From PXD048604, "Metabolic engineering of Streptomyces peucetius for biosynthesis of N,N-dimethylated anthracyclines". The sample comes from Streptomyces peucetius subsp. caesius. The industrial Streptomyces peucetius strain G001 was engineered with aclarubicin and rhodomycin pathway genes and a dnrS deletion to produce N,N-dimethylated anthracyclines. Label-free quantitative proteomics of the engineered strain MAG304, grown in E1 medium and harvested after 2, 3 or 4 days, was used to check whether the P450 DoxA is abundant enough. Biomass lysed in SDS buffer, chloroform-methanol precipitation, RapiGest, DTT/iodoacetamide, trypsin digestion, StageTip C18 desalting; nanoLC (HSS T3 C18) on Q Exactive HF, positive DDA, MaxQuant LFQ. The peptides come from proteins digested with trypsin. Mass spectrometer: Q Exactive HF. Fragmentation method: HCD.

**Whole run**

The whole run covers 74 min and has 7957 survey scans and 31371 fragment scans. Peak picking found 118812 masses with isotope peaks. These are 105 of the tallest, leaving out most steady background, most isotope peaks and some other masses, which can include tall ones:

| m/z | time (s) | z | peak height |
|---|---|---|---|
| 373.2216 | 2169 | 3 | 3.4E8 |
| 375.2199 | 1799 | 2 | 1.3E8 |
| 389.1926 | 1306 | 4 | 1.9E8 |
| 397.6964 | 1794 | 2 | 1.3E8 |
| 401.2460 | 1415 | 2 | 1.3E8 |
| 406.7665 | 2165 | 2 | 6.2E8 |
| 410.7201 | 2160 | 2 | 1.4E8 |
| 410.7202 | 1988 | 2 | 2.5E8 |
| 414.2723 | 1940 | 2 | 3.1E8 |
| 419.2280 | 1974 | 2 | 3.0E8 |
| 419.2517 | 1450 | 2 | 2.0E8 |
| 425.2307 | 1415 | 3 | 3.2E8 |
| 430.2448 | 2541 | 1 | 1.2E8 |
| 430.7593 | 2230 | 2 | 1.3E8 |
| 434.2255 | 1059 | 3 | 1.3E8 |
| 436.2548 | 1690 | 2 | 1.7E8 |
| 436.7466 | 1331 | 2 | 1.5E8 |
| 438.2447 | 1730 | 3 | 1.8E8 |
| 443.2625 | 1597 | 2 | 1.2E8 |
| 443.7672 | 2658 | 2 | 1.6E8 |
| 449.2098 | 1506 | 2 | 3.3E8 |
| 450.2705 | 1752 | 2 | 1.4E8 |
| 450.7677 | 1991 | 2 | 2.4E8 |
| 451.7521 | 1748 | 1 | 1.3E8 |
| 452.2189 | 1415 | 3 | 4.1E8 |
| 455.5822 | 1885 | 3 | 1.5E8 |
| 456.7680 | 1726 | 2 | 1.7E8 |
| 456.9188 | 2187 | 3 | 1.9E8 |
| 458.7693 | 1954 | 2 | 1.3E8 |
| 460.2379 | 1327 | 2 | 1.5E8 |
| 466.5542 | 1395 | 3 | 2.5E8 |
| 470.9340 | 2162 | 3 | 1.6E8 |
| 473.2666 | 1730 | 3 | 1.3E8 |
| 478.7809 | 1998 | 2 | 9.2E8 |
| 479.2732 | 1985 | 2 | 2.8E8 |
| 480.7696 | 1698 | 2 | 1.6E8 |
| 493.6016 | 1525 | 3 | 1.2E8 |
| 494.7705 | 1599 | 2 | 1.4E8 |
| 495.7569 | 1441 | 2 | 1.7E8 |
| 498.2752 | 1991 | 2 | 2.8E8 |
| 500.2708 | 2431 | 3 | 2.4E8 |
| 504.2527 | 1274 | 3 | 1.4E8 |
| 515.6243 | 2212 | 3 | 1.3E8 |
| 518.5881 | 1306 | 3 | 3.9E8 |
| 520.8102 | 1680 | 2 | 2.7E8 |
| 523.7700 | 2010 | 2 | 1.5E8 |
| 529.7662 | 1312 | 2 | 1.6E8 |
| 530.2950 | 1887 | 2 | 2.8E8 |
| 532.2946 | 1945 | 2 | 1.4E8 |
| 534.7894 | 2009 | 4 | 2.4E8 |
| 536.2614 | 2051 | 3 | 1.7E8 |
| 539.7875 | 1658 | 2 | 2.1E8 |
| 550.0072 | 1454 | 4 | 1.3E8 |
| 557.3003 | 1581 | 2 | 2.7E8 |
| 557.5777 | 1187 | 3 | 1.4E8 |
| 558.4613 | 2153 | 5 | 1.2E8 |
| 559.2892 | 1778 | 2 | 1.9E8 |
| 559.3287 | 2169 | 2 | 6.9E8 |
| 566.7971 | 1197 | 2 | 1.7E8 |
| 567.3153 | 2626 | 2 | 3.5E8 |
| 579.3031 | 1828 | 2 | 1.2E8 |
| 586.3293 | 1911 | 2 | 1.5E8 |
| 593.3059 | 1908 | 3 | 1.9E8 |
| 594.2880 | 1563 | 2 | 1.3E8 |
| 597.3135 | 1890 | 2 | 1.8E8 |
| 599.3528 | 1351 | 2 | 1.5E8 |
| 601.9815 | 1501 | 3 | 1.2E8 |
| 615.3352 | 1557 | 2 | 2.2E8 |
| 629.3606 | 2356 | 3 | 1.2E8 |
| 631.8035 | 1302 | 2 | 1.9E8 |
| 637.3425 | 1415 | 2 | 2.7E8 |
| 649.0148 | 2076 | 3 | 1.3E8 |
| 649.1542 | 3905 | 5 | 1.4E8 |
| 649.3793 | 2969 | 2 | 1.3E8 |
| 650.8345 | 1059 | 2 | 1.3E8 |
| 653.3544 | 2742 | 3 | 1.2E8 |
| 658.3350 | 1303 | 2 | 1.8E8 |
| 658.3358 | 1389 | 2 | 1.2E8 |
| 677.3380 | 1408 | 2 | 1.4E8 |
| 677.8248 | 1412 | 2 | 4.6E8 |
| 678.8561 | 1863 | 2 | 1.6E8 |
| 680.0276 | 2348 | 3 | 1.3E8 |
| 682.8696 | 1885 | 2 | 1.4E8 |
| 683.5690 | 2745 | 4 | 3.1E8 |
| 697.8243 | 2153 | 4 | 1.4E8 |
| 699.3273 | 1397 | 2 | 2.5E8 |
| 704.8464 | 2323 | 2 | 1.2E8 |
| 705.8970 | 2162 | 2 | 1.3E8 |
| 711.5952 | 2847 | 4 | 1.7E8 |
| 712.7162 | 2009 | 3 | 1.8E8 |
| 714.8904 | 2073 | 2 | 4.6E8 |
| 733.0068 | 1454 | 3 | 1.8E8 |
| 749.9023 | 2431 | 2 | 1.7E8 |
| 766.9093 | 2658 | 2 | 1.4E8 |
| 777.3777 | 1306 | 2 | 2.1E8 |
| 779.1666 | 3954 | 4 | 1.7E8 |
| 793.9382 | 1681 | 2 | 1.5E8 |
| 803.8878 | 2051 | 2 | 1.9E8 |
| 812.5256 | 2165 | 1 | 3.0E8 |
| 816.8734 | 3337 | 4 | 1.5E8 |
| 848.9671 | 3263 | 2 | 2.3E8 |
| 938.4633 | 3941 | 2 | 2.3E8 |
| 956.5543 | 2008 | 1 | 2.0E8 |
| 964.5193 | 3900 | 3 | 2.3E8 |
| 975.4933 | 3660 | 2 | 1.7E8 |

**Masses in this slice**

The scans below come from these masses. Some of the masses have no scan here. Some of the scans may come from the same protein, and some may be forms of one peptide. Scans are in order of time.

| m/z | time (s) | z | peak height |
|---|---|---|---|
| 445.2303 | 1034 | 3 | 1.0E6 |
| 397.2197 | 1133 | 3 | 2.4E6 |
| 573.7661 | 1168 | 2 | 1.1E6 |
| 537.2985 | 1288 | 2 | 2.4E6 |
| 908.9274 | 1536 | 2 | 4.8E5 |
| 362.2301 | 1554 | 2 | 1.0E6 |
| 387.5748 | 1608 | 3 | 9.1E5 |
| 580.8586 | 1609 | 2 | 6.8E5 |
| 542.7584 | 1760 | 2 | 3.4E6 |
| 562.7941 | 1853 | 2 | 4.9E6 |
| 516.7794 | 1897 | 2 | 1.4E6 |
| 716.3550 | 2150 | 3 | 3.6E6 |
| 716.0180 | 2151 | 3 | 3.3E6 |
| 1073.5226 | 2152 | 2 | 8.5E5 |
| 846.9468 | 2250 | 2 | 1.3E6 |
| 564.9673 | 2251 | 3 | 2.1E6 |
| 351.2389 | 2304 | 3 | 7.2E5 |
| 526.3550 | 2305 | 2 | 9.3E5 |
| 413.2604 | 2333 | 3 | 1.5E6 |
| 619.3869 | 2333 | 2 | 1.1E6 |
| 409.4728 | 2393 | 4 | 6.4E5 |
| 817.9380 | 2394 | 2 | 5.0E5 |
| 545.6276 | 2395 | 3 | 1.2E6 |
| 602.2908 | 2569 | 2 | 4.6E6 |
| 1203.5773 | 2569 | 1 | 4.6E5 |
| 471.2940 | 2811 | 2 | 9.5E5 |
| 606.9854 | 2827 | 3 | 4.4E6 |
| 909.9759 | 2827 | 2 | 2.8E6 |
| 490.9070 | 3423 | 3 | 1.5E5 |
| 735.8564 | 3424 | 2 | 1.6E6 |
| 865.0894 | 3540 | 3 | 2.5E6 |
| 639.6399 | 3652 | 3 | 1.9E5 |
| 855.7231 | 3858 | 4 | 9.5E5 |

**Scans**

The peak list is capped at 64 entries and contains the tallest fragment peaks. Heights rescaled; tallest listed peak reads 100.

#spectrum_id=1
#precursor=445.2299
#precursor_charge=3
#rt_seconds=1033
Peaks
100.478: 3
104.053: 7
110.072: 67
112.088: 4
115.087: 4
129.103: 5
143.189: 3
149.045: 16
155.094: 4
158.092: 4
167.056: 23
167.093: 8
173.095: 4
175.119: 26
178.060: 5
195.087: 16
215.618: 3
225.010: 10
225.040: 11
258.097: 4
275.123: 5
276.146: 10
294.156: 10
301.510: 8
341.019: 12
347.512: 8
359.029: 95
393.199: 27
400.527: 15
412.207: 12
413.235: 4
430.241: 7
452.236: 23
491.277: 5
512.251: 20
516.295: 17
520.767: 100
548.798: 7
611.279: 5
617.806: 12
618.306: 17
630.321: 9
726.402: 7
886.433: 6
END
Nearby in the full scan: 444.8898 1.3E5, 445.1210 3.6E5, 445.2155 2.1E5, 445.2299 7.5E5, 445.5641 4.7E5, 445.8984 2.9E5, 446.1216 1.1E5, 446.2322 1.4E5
Peak identities: 175.119: y1, 516.295: y4, 452.236: y7^2+, 520.767: y8^2+, 347.512: y8^3+, 393.199: y9^3+, 617.806: y10^2+, 412.207: y10^3+, 294.156: b3, 158.092: y1-NH3, 726.402: y6-NH3, 886.433: y7-NH3, 512.251: y8-NH3^2+, 276.146: b3-H2O, 129.103: a2, 167.093: internal GH-CO, 195.087: internal GH, 275.123: internal HH, 104.053: Imm-M, 110.072: Imm-H, 112.088: Imm-R-NH3, 618.306: y10^2+ 13C
First choice: VGHHC(+57.02)ARPLMR
Match probability: 0.90

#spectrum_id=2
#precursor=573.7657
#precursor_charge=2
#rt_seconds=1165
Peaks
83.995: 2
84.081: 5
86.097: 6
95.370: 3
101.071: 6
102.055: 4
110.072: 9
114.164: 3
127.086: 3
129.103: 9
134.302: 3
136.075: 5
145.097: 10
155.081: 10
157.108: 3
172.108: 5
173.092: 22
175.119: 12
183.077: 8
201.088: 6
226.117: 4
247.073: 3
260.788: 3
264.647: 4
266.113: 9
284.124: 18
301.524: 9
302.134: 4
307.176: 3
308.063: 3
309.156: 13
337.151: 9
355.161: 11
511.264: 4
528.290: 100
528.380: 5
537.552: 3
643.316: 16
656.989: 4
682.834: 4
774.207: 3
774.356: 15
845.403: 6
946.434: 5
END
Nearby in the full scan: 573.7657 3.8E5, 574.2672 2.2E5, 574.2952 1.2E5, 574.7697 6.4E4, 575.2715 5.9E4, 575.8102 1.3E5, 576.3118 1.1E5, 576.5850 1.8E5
Peak identities: 175.119: y1, 528.290: y4, 643.316: y5, 774.356: y6, 845.403: y7, 946.434: y8, 201.088: b2, 302.134: b3, 157.108: y1-H2O, 511.264: y4-NH3, 183.077: b2-H2O, 284.124: b3-H2O, 355.161: b4-H2O, 102.055: a1, 173.092: a2, 226.117: internal PQ, 247.073: internal MD, 101.071: Imm-Q
First choice: EATAMDPQQR
Match probability: 0.99

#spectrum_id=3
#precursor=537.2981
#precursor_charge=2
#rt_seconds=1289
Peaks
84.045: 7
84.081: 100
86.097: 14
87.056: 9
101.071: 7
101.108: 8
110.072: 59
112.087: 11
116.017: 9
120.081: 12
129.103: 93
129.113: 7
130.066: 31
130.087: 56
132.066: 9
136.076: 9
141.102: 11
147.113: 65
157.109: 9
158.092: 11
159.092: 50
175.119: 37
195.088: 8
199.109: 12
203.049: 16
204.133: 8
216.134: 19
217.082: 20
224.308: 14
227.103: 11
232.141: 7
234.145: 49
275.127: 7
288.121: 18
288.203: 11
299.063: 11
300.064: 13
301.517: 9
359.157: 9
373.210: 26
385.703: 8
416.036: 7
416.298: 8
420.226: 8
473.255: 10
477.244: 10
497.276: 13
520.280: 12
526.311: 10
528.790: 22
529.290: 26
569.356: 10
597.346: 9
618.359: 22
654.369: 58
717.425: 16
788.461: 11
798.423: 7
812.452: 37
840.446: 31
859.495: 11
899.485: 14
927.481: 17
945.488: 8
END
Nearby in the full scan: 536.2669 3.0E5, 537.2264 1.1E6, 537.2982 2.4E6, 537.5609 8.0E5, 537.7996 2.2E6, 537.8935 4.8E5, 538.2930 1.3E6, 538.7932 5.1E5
Peak identities: 147.113: y1, 234.145: y2, 420.226: y3, 477.244: y4, 526.311: b4, 597.346: b5, 654.369: b6, 840.446: b7, 927.481: b8, 129.103: y1-H2O, 130.087: y1-NH3, 216.134: y2-H2O, 899.485: y8-H2O, 129.113: a1, 569.356: a5, 812.452: a7, 528.790: parent-NH3^2+, 84.045: Imm-Q-NH3, 84.081: Imm-K-NH3, 86.097: Imm-L/I, 101.071: Imm-Q, 101.108: Imm-K, 112.087: Imm-R-NH3, 159.092: Imm-W, 529.290: parent-NH3^2+ 13C
First choice: RLQQAGWSK
Match probability: 0.99

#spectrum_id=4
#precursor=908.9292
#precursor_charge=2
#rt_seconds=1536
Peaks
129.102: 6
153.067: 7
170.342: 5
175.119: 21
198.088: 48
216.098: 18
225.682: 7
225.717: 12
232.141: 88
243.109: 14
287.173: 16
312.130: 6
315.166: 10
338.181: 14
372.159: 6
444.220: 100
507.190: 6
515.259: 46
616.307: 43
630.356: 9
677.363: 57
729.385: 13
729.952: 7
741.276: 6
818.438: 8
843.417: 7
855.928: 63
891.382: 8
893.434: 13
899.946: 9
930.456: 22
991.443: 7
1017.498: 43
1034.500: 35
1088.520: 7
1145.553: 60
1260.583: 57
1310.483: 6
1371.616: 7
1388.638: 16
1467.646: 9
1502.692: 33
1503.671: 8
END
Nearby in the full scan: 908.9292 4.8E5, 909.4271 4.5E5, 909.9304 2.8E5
Peak identities: 175.119: y1, 232.141: y2, 444.220: y4, 515.259: y5, 616.307: y6, 729.385: y7, 930.456: y9, 1017.498: y10, 1088.520: y11, 1145.553: y12, 1260.583: y13, 1388.638: y14, 1502.692: y15, 216.098: b3, 315.166: b4, 1371.616: y14-NH3, 198.088: b3-H2O, 287.173: a4, 243.109: internal NQ
First choice: GSAVNQDGASSNLTAPN(+0.98)GR
Match probability: 0.99

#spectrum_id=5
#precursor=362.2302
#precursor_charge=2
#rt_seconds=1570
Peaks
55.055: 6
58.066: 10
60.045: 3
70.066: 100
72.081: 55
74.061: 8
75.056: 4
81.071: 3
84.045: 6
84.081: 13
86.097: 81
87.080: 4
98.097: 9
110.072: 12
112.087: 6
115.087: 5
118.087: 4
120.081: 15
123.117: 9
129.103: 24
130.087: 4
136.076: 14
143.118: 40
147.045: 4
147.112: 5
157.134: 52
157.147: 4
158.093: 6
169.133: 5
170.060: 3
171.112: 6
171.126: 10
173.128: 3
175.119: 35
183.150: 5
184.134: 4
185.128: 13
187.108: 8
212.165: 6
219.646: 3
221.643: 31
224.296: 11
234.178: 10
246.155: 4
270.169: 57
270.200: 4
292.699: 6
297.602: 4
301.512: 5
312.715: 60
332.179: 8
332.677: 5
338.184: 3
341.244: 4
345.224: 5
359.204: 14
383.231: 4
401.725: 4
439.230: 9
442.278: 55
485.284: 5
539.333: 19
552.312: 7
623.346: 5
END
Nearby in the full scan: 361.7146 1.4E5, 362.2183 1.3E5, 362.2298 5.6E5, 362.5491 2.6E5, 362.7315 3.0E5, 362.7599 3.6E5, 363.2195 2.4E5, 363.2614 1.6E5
Peak identities: 175.119: y1, 246.155: y2, 345.224: y3, 442.278: y4, 221.643: y4^2+, 539.333: y5, 270.169: y5^2+, 185.128: b2, 158.093: y1-NH3, 157.134: a2, 143.118: internal VA-CO, 171.112: internal VA, 70.066: Imm-P, 72.081: Imm-V, 86.097: Imm-L/I, 112.087: Imm-R-NH3
First choice: ALPPVAR
Match probability: 0.98

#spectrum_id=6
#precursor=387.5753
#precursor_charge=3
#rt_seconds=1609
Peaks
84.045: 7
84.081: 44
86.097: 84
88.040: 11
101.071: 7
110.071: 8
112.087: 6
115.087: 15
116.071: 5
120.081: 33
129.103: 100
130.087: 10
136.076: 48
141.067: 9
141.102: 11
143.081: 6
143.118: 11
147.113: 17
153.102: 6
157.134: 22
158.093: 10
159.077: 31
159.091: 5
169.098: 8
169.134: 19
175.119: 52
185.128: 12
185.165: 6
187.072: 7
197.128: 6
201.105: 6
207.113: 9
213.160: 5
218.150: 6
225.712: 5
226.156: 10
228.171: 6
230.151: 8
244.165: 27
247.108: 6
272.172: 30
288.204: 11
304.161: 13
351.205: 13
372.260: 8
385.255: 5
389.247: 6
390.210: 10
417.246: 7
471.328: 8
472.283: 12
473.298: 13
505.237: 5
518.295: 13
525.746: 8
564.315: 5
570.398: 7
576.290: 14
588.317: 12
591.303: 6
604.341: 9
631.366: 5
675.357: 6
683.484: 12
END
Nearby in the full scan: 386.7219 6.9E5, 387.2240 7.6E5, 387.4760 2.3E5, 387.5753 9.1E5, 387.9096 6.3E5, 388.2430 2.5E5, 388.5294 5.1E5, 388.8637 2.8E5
Peak identities: 147.113: y1, 244.165: y2, 372.260: y3, 471.328: y4, 570.398: y5, 683.484: y6, 187.072: b2, 129.103: y1-H2O, 130.087: y1-NH3, 226.156: y2-H2O, 88.040: a1, 159.077: a2, 84.081: Imm-K-NH3, 86.097: Imm-L/I, 136.076: Imm-Y
First choice: DAYKLVVKPK
Match probability: 0.99

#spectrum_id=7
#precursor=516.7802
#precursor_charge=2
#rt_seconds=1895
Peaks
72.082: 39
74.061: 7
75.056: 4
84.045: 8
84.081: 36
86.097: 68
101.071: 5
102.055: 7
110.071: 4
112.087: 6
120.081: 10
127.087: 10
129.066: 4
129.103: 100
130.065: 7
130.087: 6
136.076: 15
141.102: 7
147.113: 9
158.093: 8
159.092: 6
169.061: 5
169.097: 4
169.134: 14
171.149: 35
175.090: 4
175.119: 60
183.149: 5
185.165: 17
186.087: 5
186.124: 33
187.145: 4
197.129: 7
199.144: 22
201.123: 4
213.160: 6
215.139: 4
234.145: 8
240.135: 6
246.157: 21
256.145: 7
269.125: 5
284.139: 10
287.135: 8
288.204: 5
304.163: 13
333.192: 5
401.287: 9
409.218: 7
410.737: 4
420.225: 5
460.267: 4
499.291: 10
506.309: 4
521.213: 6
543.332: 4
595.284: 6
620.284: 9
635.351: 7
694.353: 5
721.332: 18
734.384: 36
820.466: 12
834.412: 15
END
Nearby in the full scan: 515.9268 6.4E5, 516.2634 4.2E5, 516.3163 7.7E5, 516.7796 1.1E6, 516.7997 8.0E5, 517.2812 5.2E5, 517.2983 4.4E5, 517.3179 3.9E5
Peak identities: 175.119: y1, 246.157: y2, 521.213: y4, 620.284: y5, 721.332: y6, 834.412: y7, 199.144: b2, 158.093: y1-NH3, 171.149: a2, 72.082: Imm-V, 74.061: Imm-T, 86.097: Imm-L/I, 112.087: Imm-R-NH3
First choice: VVITVC(+57.02)DAR
Match probability: 0.99

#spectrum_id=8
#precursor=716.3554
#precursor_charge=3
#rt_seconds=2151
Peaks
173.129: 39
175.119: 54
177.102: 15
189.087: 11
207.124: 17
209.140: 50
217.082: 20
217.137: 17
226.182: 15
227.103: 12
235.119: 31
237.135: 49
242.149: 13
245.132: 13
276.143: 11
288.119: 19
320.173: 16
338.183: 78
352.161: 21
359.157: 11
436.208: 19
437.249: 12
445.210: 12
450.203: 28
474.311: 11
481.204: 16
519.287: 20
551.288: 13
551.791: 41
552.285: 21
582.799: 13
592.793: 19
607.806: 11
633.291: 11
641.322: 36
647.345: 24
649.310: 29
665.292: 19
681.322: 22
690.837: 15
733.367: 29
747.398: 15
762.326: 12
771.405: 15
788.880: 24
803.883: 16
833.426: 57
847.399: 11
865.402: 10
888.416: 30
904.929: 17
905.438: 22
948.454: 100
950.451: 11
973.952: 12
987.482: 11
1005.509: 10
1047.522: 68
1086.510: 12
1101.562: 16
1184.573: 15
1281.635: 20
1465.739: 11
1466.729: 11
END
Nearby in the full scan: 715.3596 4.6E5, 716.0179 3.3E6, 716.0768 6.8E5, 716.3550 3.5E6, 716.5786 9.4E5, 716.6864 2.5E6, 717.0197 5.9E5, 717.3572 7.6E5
Peak identities: 175.119: y1, 519.287: y5, 647.345: y6, 833.426: y7, 948.454: y8, 1047.522: y9, 1184.573: y10, 592.793: y10^2+, 1281.635: y11, 641.322: y11^2+, 1465.739: y13, 733.367: y13^2+, 904.929: y16^2+, 649.310: y17^3+, 338.183: b3, 437.249: b4, 552.285: b5, 681.322: b6, 865.402: b8, 788.880: y14-H2O^2+, 320.173: b3-H2O, 847.399: b8-H2O, 173.129: a2, 207.124: internal PH-CO, 209.140: internal VH-CO, 227.103: internal EP, 235.119: internal PH, 237.135: internal VH, 352.161: internal HVD, 481.204: internal HVDE, 905.438: y16^2+ 13C
First choice: TVHVDEPSPHVDWQSGTVR isolated at M+1
Match probability: 0.99

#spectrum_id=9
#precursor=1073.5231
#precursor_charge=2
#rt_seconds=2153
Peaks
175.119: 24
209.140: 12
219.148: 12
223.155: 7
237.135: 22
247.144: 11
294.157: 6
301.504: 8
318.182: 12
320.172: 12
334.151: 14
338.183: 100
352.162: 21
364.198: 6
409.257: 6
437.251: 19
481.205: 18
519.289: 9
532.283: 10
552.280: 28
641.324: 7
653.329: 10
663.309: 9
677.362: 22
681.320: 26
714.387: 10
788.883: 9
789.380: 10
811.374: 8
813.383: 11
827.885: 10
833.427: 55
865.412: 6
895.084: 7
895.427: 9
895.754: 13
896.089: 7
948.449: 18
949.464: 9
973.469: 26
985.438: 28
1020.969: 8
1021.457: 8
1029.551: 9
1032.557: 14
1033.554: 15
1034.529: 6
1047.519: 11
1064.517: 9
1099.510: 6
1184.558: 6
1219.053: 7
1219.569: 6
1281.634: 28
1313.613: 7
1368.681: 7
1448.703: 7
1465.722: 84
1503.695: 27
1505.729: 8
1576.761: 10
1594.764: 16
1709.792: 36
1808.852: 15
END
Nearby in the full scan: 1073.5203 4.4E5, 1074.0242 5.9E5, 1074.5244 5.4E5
Peak identities: 175.119: y1, 519.289: y5, 833.427: y7, 948.449: y8, 1047.519: y9, 1281.634: y11, 641.324: y11^2+, 1368.681: y12, 1465.722: y13, 1594.764: y14, 1709.792: y15, 1808.852: y16, 973.469: y17^2+, 338.183: b3, 437.251: b4, 552.280: b5, 681.320: b6, 865.412: b8, 1099.510: b10, 1313.613: b12, 1448.703: y13-NH3, 1576.761: y14-H2O, 788.883: y14-H2O^2+, 789.380: y14-NH3^2+, 320.172: b3-H2O, 663.309: b6-H2O, 409.257: a4, 653.329: a6, 1064.517: parent-H2O^2+, 209.140: internal VH-CO, 237.135: internal VH, 352.162: internal HVD, 481.205: internal HVDE
First choice: TVHVDEPSPHVDWQSGTVR
Match probability: 0.99

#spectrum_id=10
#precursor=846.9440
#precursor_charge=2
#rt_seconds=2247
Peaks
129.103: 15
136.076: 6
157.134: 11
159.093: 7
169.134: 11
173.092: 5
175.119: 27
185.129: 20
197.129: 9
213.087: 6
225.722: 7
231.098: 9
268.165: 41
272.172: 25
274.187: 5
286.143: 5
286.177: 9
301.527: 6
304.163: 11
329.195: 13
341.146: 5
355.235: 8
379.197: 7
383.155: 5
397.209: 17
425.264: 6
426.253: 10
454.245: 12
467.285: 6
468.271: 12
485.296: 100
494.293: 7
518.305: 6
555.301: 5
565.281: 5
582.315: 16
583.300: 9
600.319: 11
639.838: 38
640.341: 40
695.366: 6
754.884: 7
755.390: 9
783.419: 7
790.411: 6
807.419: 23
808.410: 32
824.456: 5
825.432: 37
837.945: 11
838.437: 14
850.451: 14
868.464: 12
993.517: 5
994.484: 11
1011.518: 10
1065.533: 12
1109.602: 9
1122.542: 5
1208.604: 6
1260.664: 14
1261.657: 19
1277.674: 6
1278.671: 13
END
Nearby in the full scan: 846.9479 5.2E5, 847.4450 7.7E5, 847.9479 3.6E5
Peak identities: 175.119: y1, 272.172: y2, 485.296: y4, 600.319: y5, 825.432: y7, 1011.518: y8, 1278.671: y11, 639.838: y11^2+, 754.884: y13^2+, 790.411: y14^2+, 185.129: b2, 286.177: b3, 868.464: b8, 1208.604: b11, 467.285: y4-H2O, 468.271: y4-NH3, 583.300: y5-NH3, 808.410: y7-NH3, 994.484: y8-NH3, 1065.533: y9-NH3, 1261.657: y11-NH3, 695.366: y12-H2O^2+, 268.165: b3-H2O, 397.209: b4-H2O, 850.451: b8-H2O, 157.134: a2, 837.945: parent-H2O^2+, 838.437: parent-NH3^2+, 169.134: internal PV-CO, 173.092: internal AT, 197.129: internal PV, 213.087: internal TE-H2O, 231.098: internal TE, 341.146: internal PQN(+0.98), 454.245: internal PVAW, 159.093: Imm-W, 640.341: y11^2+ 13C, 755.390: y13^2+ 13C
First choice: LATEPVAWPQN(+0.98)GRPR
Match probability: 0.99

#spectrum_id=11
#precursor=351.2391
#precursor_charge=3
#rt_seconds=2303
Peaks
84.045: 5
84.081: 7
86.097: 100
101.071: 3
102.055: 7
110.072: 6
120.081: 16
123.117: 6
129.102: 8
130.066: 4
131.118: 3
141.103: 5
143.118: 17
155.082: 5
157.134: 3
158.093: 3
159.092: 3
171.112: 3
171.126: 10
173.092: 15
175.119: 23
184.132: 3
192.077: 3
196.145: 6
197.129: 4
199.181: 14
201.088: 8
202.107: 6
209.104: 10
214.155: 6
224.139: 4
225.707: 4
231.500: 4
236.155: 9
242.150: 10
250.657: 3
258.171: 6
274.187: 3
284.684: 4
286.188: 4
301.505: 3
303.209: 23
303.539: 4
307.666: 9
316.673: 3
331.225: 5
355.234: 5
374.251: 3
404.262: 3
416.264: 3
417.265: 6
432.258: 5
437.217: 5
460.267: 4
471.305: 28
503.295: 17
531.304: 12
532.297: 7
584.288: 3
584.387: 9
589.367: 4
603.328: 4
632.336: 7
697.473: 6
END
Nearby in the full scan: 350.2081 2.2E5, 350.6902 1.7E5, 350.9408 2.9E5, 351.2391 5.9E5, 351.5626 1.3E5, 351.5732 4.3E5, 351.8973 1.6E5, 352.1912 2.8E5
Peak identities: 175.119: y1, 374.251: y3, 471.305: y4, 236.155: y4^2+, 584.387: y5, 697.473: y6, 355.234: b3, 158.093: y1-NH3, 286.188: y2-NH3, 199.181: a2, 214.155: internal IQ-CO, 242.150: internal IQ, 84.045: Imm-Q-NH3, 84.081: Imm-K-NH3, 86.097: Imm-L/I, 101.071: Imm-Q
First choice: IIQLLPAKR
Match probability: 0.99

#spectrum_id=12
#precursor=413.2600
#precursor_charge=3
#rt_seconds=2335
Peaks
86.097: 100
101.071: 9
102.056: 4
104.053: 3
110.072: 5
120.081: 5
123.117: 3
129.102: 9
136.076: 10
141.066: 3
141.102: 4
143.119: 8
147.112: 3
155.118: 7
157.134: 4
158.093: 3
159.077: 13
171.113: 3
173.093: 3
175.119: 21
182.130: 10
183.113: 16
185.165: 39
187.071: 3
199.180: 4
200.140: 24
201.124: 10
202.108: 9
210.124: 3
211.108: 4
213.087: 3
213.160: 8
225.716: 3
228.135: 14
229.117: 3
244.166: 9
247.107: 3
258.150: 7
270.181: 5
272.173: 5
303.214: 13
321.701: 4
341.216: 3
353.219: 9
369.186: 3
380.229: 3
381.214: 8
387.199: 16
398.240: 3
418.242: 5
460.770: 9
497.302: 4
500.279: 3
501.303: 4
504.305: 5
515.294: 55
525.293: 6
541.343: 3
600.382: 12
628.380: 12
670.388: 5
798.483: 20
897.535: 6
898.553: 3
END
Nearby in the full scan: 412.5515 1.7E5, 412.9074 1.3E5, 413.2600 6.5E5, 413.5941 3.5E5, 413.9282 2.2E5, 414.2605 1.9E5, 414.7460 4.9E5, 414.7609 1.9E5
Peak identities: 147.112: y1, 303.214: y2, 418.242: y3, 515.294: y4, 258.150: y4^2+, 628.380: y5, 798.483: y7, 213.160: b2, 341.216: b3, 497.302: b5, 129.102: y1-H2O, 504.305: y9-H2O^2+, 185.165: a2, 143.119: internal GL-CO, 171.113: internal GL, 200.140: internal VQ-CO, 213.087: internal PD, 228.135: internal VQ, 270.181: internal VGL, 369.186: internal PDR, 398.240: internal QVGL, 86.097: Imm-L/I, 101.071: Imm-Q
First choice: LVQVGLLPDRK
Match probability: 0.99

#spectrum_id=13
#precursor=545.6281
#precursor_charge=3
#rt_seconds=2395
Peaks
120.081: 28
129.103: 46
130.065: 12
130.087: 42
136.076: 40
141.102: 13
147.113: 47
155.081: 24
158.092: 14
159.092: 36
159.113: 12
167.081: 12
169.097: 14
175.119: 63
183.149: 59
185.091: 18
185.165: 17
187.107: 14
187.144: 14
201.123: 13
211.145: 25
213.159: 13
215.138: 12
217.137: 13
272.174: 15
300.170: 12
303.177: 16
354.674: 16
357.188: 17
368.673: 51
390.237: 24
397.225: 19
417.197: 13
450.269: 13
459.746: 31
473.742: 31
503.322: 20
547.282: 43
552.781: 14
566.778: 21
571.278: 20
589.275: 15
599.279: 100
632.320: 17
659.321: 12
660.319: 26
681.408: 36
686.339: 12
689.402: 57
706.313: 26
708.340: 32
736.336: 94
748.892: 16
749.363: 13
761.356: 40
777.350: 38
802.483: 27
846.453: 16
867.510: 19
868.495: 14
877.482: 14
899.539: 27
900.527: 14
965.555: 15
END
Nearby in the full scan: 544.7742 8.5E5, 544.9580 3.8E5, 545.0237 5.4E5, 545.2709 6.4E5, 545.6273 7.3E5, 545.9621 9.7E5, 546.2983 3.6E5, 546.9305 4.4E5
Peak identities: 147.113: y1, 390.237: y4, 503.322: y5, 689.402: y6, 802.483: y7, 899.539: y8, 450.269: y8^2+, 599.279: b5, 736.336: b6, 368.673: b6^2+, 417.197: b7^2+, 473.742: b8^2+, 566.778: b9^2+, 129.103: y1-H2O, 130.087: y1-NH3, 187.107: y4-NH3^2+, 686.339: b12-H2O^2+, 708.340: a6, 397.225: internal PLW, 159.092: Imm-W
First choice: DRTPEHPLWLGSVK
Match probability: 0.99

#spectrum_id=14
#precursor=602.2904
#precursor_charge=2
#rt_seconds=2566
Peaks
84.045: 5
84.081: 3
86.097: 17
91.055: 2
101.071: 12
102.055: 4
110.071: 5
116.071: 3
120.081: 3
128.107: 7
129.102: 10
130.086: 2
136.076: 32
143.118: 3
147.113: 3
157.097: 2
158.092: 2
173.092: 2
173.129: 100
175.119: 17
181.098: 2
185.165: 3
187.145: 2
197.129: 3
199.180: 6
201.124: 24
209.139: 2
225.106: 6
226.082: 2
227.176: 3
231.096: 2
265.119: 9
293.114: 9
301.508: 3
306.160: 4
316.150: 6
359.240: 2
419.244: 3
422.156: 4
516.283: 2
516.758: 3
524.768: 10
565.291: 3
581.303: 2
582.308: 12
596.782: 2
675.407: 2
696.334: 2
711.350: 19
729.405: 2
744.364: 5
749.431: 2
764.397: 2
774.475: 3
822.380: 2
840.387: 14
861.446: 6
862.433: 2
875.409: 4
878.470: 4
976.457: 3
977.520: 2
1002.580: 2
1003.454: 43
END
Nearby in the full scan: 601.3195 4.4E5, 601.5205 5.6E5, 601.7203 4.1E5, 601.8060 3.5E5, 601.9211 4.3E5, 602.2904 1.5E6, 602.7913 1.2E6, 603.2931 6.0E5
Peak identities: 175.119: y1, 306.160: y2, 419.244: y3, 582.308: y4, 711.350: y5, 840.387: y6, 1003.454: y7, 201.124: b2, 158.092: y1-NH3, 822.380: y6-H2O, 173.129: a2, 265.119: internal YE-CO, 293.114: internal YE, 422.156: internal YEE, 84.045: Imm-E-H2O, 86.097: Imm-L/I, 102.055: Imm-E, 136.076: Imm-Y
First choice: TVYEEYLMR
Match probability: 0.99

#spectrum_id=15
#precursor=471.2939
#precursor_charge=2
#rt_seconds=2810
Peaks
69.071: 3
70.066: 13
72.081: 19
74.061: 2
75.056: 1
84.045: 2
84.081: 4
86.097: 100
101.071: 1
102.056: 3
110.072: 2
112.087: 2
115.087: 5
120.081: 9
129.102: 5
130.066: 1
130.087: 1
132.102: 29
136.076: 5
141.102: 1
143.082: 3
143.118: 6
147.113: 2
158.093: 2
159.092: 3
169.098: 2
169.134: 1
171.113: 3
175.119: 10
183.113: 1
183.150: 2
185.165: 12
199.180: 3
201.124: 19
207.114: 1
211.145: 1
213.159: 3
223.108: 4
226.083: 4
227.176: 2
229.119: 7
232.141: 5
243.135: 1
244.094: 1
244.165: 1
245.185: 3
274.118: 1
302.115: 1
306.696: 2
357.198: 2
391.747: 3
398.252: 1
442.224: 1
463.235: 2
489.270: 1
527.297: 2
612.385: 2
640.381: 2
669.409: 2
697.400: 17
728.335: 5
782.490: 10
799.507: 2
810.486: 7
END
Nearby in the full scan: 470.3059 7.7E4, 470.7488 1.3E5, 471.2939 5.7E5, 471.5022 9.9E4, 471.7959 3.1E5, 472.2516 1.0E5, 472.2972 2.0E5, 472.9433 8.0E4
Peak identities: 132.102: y1, 245.185: y2, 799.507: y7, 143.082: b2, 398.252: b4, 527.297: b5, 640.381: b6, 697.400: b7, 810.486: b8, 227.176: y2-H2O, 391.747: y7-NH3^2+, 115.087: a2, 612.385: a6, 669.409: a7, 782.490: a8, 143.118: internal AV-CO, 171.113: internal AV, 243.135: internal EL, 72.081: Imm-V, 84.045: Imm-E-H2O, 86.097: Imm-L/I, 102.056: Imm-E, 112.087: Imm-R-NH3
First choice: AAVRELGLI
Match probability: 0.99

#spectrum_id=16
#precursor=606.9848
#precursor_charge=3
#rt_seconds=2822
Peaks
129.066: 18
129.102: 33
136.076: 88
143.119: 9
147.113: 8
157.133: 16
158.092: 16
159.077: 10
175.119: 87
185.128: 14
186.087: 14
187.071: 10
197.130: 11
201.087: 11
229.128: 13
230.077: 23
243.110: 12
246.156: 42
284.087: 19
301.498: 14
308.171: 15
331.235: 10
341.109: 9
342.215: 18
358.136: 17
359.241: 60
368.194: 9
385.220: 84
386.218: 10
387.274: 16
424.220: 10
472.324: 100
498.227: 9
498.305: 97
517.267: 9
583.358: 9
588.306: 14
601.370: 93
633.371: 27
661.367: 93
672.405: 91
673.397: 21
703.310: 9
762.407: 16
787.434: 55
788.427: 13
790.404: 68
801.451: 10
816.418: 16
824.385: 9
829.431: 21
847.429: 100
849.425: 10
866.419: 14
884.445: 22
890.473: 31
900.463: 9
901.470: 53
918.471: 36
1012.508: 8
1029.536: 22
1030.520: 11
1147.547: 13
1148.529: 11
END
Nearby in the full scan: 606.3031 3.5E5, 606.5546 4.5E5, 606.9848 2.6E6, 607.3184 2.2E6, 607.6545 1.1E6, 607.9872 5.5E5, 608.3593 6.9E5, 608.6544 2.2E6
Peak identities: 175.119: y1, 246.156: y2, 359.241: y3, 472.324: y4, 601.370: y5, 672.405: y6, 787.434: y7, 901.470: y8, 1029.536: y10, 385.220: b3, 498.305: b4, 661.367: b5, 790.404: b6, 847.429: b7, 424.220: b7^2+, 918.471: b8, 1147.547: b10, 158.092: y1-NH3, 229.128: y2-NH3, 342.215: y3-NH3, 583.358: y5-H2O, 884.445: y8-NH3, 1012.508: y10-NH3, 368.194: b3-NH3, 829.431: b7-H2O, 900.463: b8-H2O, 633.371: a5, 890.473: a8, 129.066: internal GA, 157.133: internal LA-CO, 159.077: internal EG-CO, 185.128: internal LA, 186.087: internal AN, 187.071: internal EG, 201.087: internal AE, 230.077: internal ND, 243.110: internal GAN, 358.136: internal GAND, 136.076: Imm-Y
First choice: RIDLYEGANDAELLAR
Match probability: 0.99

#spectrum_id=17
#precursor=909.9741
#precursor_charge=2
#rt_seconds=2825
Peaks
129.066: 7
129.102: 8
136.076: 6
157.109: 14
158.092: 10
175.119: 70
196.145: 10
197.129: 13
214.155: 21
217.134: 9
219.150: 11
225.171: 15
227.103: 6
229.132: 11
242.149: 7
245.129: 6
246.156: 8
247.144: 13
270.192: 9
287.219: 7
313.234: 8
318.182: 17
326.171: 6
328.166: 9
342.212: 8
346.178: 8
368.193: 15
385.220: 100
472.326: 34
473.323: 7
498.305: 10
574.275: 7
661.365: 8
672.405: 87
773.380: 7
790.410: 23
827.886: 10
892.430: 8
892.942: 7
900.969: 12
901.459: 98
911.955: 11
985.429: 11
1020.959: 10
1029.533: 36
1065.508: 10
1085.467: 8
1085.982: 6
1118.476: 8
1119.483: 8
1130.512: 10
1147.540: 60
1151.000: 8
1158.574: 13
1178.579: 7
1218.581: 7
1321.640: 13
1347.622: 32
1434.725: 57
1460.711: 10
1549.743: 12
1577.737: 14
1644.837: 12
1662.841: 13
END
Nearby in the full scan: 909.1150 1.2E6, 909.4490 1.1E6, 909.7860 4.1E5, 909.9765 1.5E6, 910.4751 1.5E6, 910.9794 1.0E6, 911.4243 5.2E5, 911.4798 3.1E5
Same neutral mass as scan 16, in a different charge state and at about the same time. The peaks in common include scan 16's b5, b6, b10, y1, y2, y4, y6 and y10.
Peak identities: 175.119: y1, 246.156: y2, 472.326: y4, 672.405: y6, 1029.533: y10, 1158.574: y11, 1321.640: y12, 1434.725: y13, 1549.743: y14, 1662.841: y15, 270.192: b2, 385.220: b3, 498.305: b4, 661.365: b5, 790.410: b6, 1147.540: b10, 574.275: b10^2+, 1218.581: b11, 1347.622: b12, 1460.711: b13, 1644.837: b15, 157.109: y1-H2O, 158.092: y1-NH3, 229.132: y2-NH3, 342.212: y3-NH3, 368.193: b3-NH3, 773.380: b6-NH3, 1130.512: b10-NH3, 900.969: parent-H2O^2+, 129.066: internal GA, 136.076: Imm-Y
First choice: RIDLYEGANDAELLAR
Match probability: 0.99

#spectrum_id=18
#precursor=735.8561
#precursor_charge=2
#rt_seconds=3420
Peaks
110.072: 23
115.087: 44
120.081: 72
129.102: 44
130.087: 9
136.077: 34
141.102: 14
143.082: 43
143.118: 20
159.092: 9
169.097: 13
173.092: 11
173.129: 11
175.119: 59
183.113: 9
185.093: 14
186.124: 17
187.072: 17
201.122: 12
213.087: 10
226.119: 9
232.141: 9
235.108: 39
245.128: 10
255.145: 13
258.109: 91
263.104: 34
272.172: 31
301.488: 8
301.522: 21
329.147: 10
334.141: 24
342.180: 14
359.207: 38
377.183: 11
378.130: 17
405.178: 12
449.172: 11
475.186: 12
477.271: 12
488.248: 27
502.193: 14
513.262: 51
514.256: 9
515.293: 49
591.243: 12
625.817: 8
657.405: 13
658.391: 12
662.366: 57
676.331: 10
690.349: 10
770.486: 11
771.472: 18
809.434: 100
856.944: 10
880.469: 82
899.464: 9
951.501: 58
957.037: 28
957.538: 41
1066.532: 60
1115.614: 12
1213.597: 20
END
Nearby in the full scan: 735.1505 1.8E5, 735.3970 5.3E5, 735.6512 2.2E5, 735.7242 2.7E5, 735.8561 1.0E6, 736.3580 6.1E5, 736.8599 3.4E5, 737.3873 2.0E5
Peak identities: 175.119: y1, 272.172: y2, 359.207: y3, 515.293: y5, 662.366: y6, 809.434: y7, 880.469: y8, 951.501: y9, 1066.532: y10, 1213.597: y11, 143.082: b2, 258.109: b3, 405.178: b4, 591.243: b6, 255.145: y2-NH3, 342.180: y3-NH3, 502.193: b5-H2O, 115.087: a2, 377.183: a4, 185.093: internal SP, 187.072: internal AD, 235.108: internal DF-CO, 263.104: internal DF, 334.141: internal ADF, 378.130: internal DFD, 120.081: Imm-F
First choice: AADFDAAFFGVSPR
Match probability: 0.99

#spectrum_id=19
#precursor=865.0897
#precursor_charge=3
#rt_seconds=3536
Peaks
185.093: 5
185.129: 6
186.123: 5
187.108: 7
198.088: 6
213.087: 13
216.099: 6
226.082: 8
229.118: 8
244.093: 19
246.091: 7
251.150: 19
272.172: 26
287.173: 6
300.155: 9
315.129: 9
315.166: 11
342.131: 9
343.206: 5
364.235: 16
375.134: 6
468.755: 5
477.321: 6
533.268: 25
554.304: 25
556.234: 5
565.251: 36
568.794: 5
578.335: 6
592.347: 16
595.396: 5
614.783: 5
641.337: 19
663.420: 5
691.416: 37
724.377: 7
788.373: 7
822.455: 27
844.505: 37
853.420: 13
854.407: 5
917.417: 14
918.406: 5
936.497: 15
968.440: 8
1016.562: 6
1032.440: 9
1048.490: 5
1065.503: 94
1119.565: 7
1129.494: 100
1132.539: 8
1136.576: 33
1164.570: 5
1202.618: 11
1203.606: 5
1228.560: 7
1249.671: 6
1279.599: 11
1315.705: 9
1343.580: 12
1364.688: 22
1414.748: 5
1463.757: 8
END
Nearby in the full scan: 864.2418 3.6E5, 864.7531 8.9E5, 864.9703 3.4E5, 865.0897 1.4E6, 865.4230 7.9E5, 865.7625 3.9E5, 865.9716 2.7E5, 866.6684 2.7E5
Peak identities: none
First choice: no peptide assigned

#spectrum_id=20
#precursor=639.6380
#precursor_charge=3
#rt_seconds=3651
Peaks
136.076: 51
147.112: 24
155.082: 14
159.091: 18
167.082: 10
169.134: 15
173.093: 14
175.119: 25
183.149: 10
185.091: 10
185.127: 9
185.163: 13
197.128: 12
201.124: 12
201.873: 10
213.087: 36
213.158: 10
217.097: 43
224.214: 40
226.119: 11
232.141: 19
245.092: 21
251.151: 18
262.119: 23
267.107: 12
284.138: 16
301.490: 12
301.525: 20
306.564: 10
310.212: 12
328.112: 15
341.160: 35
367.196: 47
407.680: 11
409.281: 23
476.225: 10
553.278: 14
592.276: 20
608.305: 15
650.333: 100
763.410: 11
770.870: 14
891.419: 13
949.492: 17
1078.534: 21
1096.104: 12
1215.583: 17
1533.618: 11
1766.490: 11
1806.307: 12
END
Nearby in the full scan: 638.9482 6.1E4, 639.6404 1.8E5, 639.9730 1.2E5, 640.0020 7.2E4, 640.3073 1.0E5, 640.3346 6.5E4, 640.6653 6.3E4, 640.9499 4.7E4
Peak identities: none
First choice: not identified

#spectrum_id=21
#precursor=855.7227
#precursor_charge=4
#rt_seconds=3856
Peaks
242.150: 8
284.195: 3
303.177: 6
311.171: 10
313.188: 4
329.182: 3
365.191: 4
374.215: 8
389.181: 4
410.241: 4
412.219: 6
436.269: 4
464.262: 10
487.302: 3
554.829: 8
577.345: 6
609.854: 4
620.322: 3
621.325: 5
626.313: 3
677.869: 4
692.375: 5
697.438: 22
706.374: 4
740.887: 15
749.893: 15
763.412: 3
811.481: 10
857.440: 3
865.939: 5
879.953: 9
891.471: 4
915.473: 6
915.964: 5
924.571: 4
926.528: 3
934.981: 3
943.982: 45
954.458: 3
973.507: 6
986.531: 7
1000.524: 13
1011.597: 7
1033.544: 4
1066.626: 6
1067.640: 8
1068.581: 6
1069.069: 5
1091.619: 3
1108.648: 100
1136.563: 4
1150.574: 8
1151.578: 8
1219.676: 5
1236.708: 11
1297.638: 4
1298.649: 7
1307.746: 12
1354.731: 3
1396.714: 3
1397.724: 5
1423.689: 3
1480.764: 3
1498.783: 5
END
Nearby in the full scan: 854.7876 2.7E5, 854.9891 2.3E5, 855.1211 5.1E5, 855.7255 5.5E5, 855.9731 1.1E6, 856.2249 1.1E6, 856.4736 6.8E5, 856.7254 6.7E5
Peak identities: none
First choice: unidentified

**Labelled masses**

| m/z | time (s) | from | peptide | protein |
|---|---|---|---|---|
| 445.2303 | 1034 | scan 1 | VGHHC(+57.02)ARPLMR | - |
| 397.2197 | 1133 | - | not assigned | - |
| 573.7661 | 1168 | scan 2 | EATAMDPQQR | Polyketide synthase (C4TAR0) |
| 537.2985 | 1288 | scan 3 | RLQQAGWSK | menG |
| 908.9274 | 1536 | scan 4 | GSAVNQDGASSNLTAPN(+0.98)GR | Polyketide synthase (C4TAR0) |
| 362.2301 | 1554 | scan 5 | ALPPVAR | menG |
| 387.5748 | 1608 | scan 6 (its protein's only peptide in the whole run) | DAYKLVVKPK | DUF2092 domain-containing protein (A0ABY6I9S5) (rests on one peptide) |
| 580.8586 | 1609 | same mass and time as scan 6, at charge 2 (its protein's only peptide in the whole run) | DAYKLVVKPK | DUF2092 domain-containing protein (A0ABY6I9S5) (rests on one peptide) |
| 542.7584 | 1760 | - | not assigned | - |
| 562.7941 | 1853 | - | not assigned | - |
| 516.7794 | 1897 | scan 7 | VVITVC(+57.02)DAR | - |
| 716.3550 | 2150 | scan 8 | TVHVDEPSPHVDWQSGTVR isolated at M+1 | Polyketide synthase (C4TAR0) |
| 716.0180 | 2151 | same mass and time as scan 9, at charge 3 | TVHVDEPSPHVDWQSGTVR | Polyketide synthase (C4TAR0) |
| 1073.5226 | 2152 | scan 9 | TVHVDEPSPHVDWQSGTVR | Polyketide synthase (C4TAR0) |
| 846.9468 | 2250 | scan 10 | LATEPVAWPQN(+0.98)GRPR | Polyketide synthase (C4TAR0) |
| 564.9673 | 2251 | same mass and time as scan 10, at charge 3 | LATEPVAWPQN(+0.98)GRPR | Polyketide synthase (C4TAR0) |
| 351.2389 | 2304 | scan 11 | IIQLLPAKR | - |
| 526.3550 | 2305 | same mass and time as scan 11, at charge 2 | IIQLLPAKR | - |
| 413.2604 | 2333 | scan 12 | LVQVGLLPDRK | - |
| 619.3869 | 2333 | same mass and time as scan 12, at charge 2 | LVQVGLLPDRK | - |
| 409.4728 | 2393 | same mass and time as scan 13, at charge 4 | DRTPEHPLWLGSVK | Polyketide synthase (C4TAR0) |
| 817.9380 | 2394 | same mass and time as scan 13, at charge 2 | DRTPEHPLWLGSVK | Polyketide synthase (C4TAR0) |
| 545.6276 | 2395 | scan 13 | DRTPEHPLWLGSVK | Polyketide synthase (C4TAR0) |
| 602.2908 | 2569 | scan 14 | TVYEEYLMR | menG |
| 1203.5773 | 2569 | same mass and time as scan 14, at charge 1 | TVYEEYLMR | menG |
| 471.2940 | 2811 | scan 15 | AAVRELGLI | - |
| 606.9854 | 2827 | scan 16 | RIDLYEGANDAELLAR | - |
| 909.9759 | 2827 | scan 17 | RIDLYEGANDAELLAR | - |
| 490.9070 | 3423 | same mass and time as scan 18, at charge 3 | AADFDAAFFGVSPR | Polyketide synthase (C4TAR0) |
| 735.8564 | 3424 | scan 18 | AADFDAAFFGVSPR | Polyketide synthase (C4TAR0) |
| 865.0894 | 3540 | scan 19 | not assigned | - |
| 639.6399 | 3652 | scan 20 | not assigned | - |
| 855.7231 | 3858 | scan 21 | not assigned | - |

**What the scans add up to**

- Scans 2, 4, 8, 9, 10, 13 and 18: 6 peptides of Polyketide synthase (C4TAR0). These scans cover residues 26-49, 221-239, 287-300 and 330-363 of its 366 residues.
- Scans 3, 5 and 14: 3 peptides of Demethylmenaquinone methyltransferase (menG, A0ABY6I9N3). These scans cover residues 160-175 and 203-211 of its 231 residues.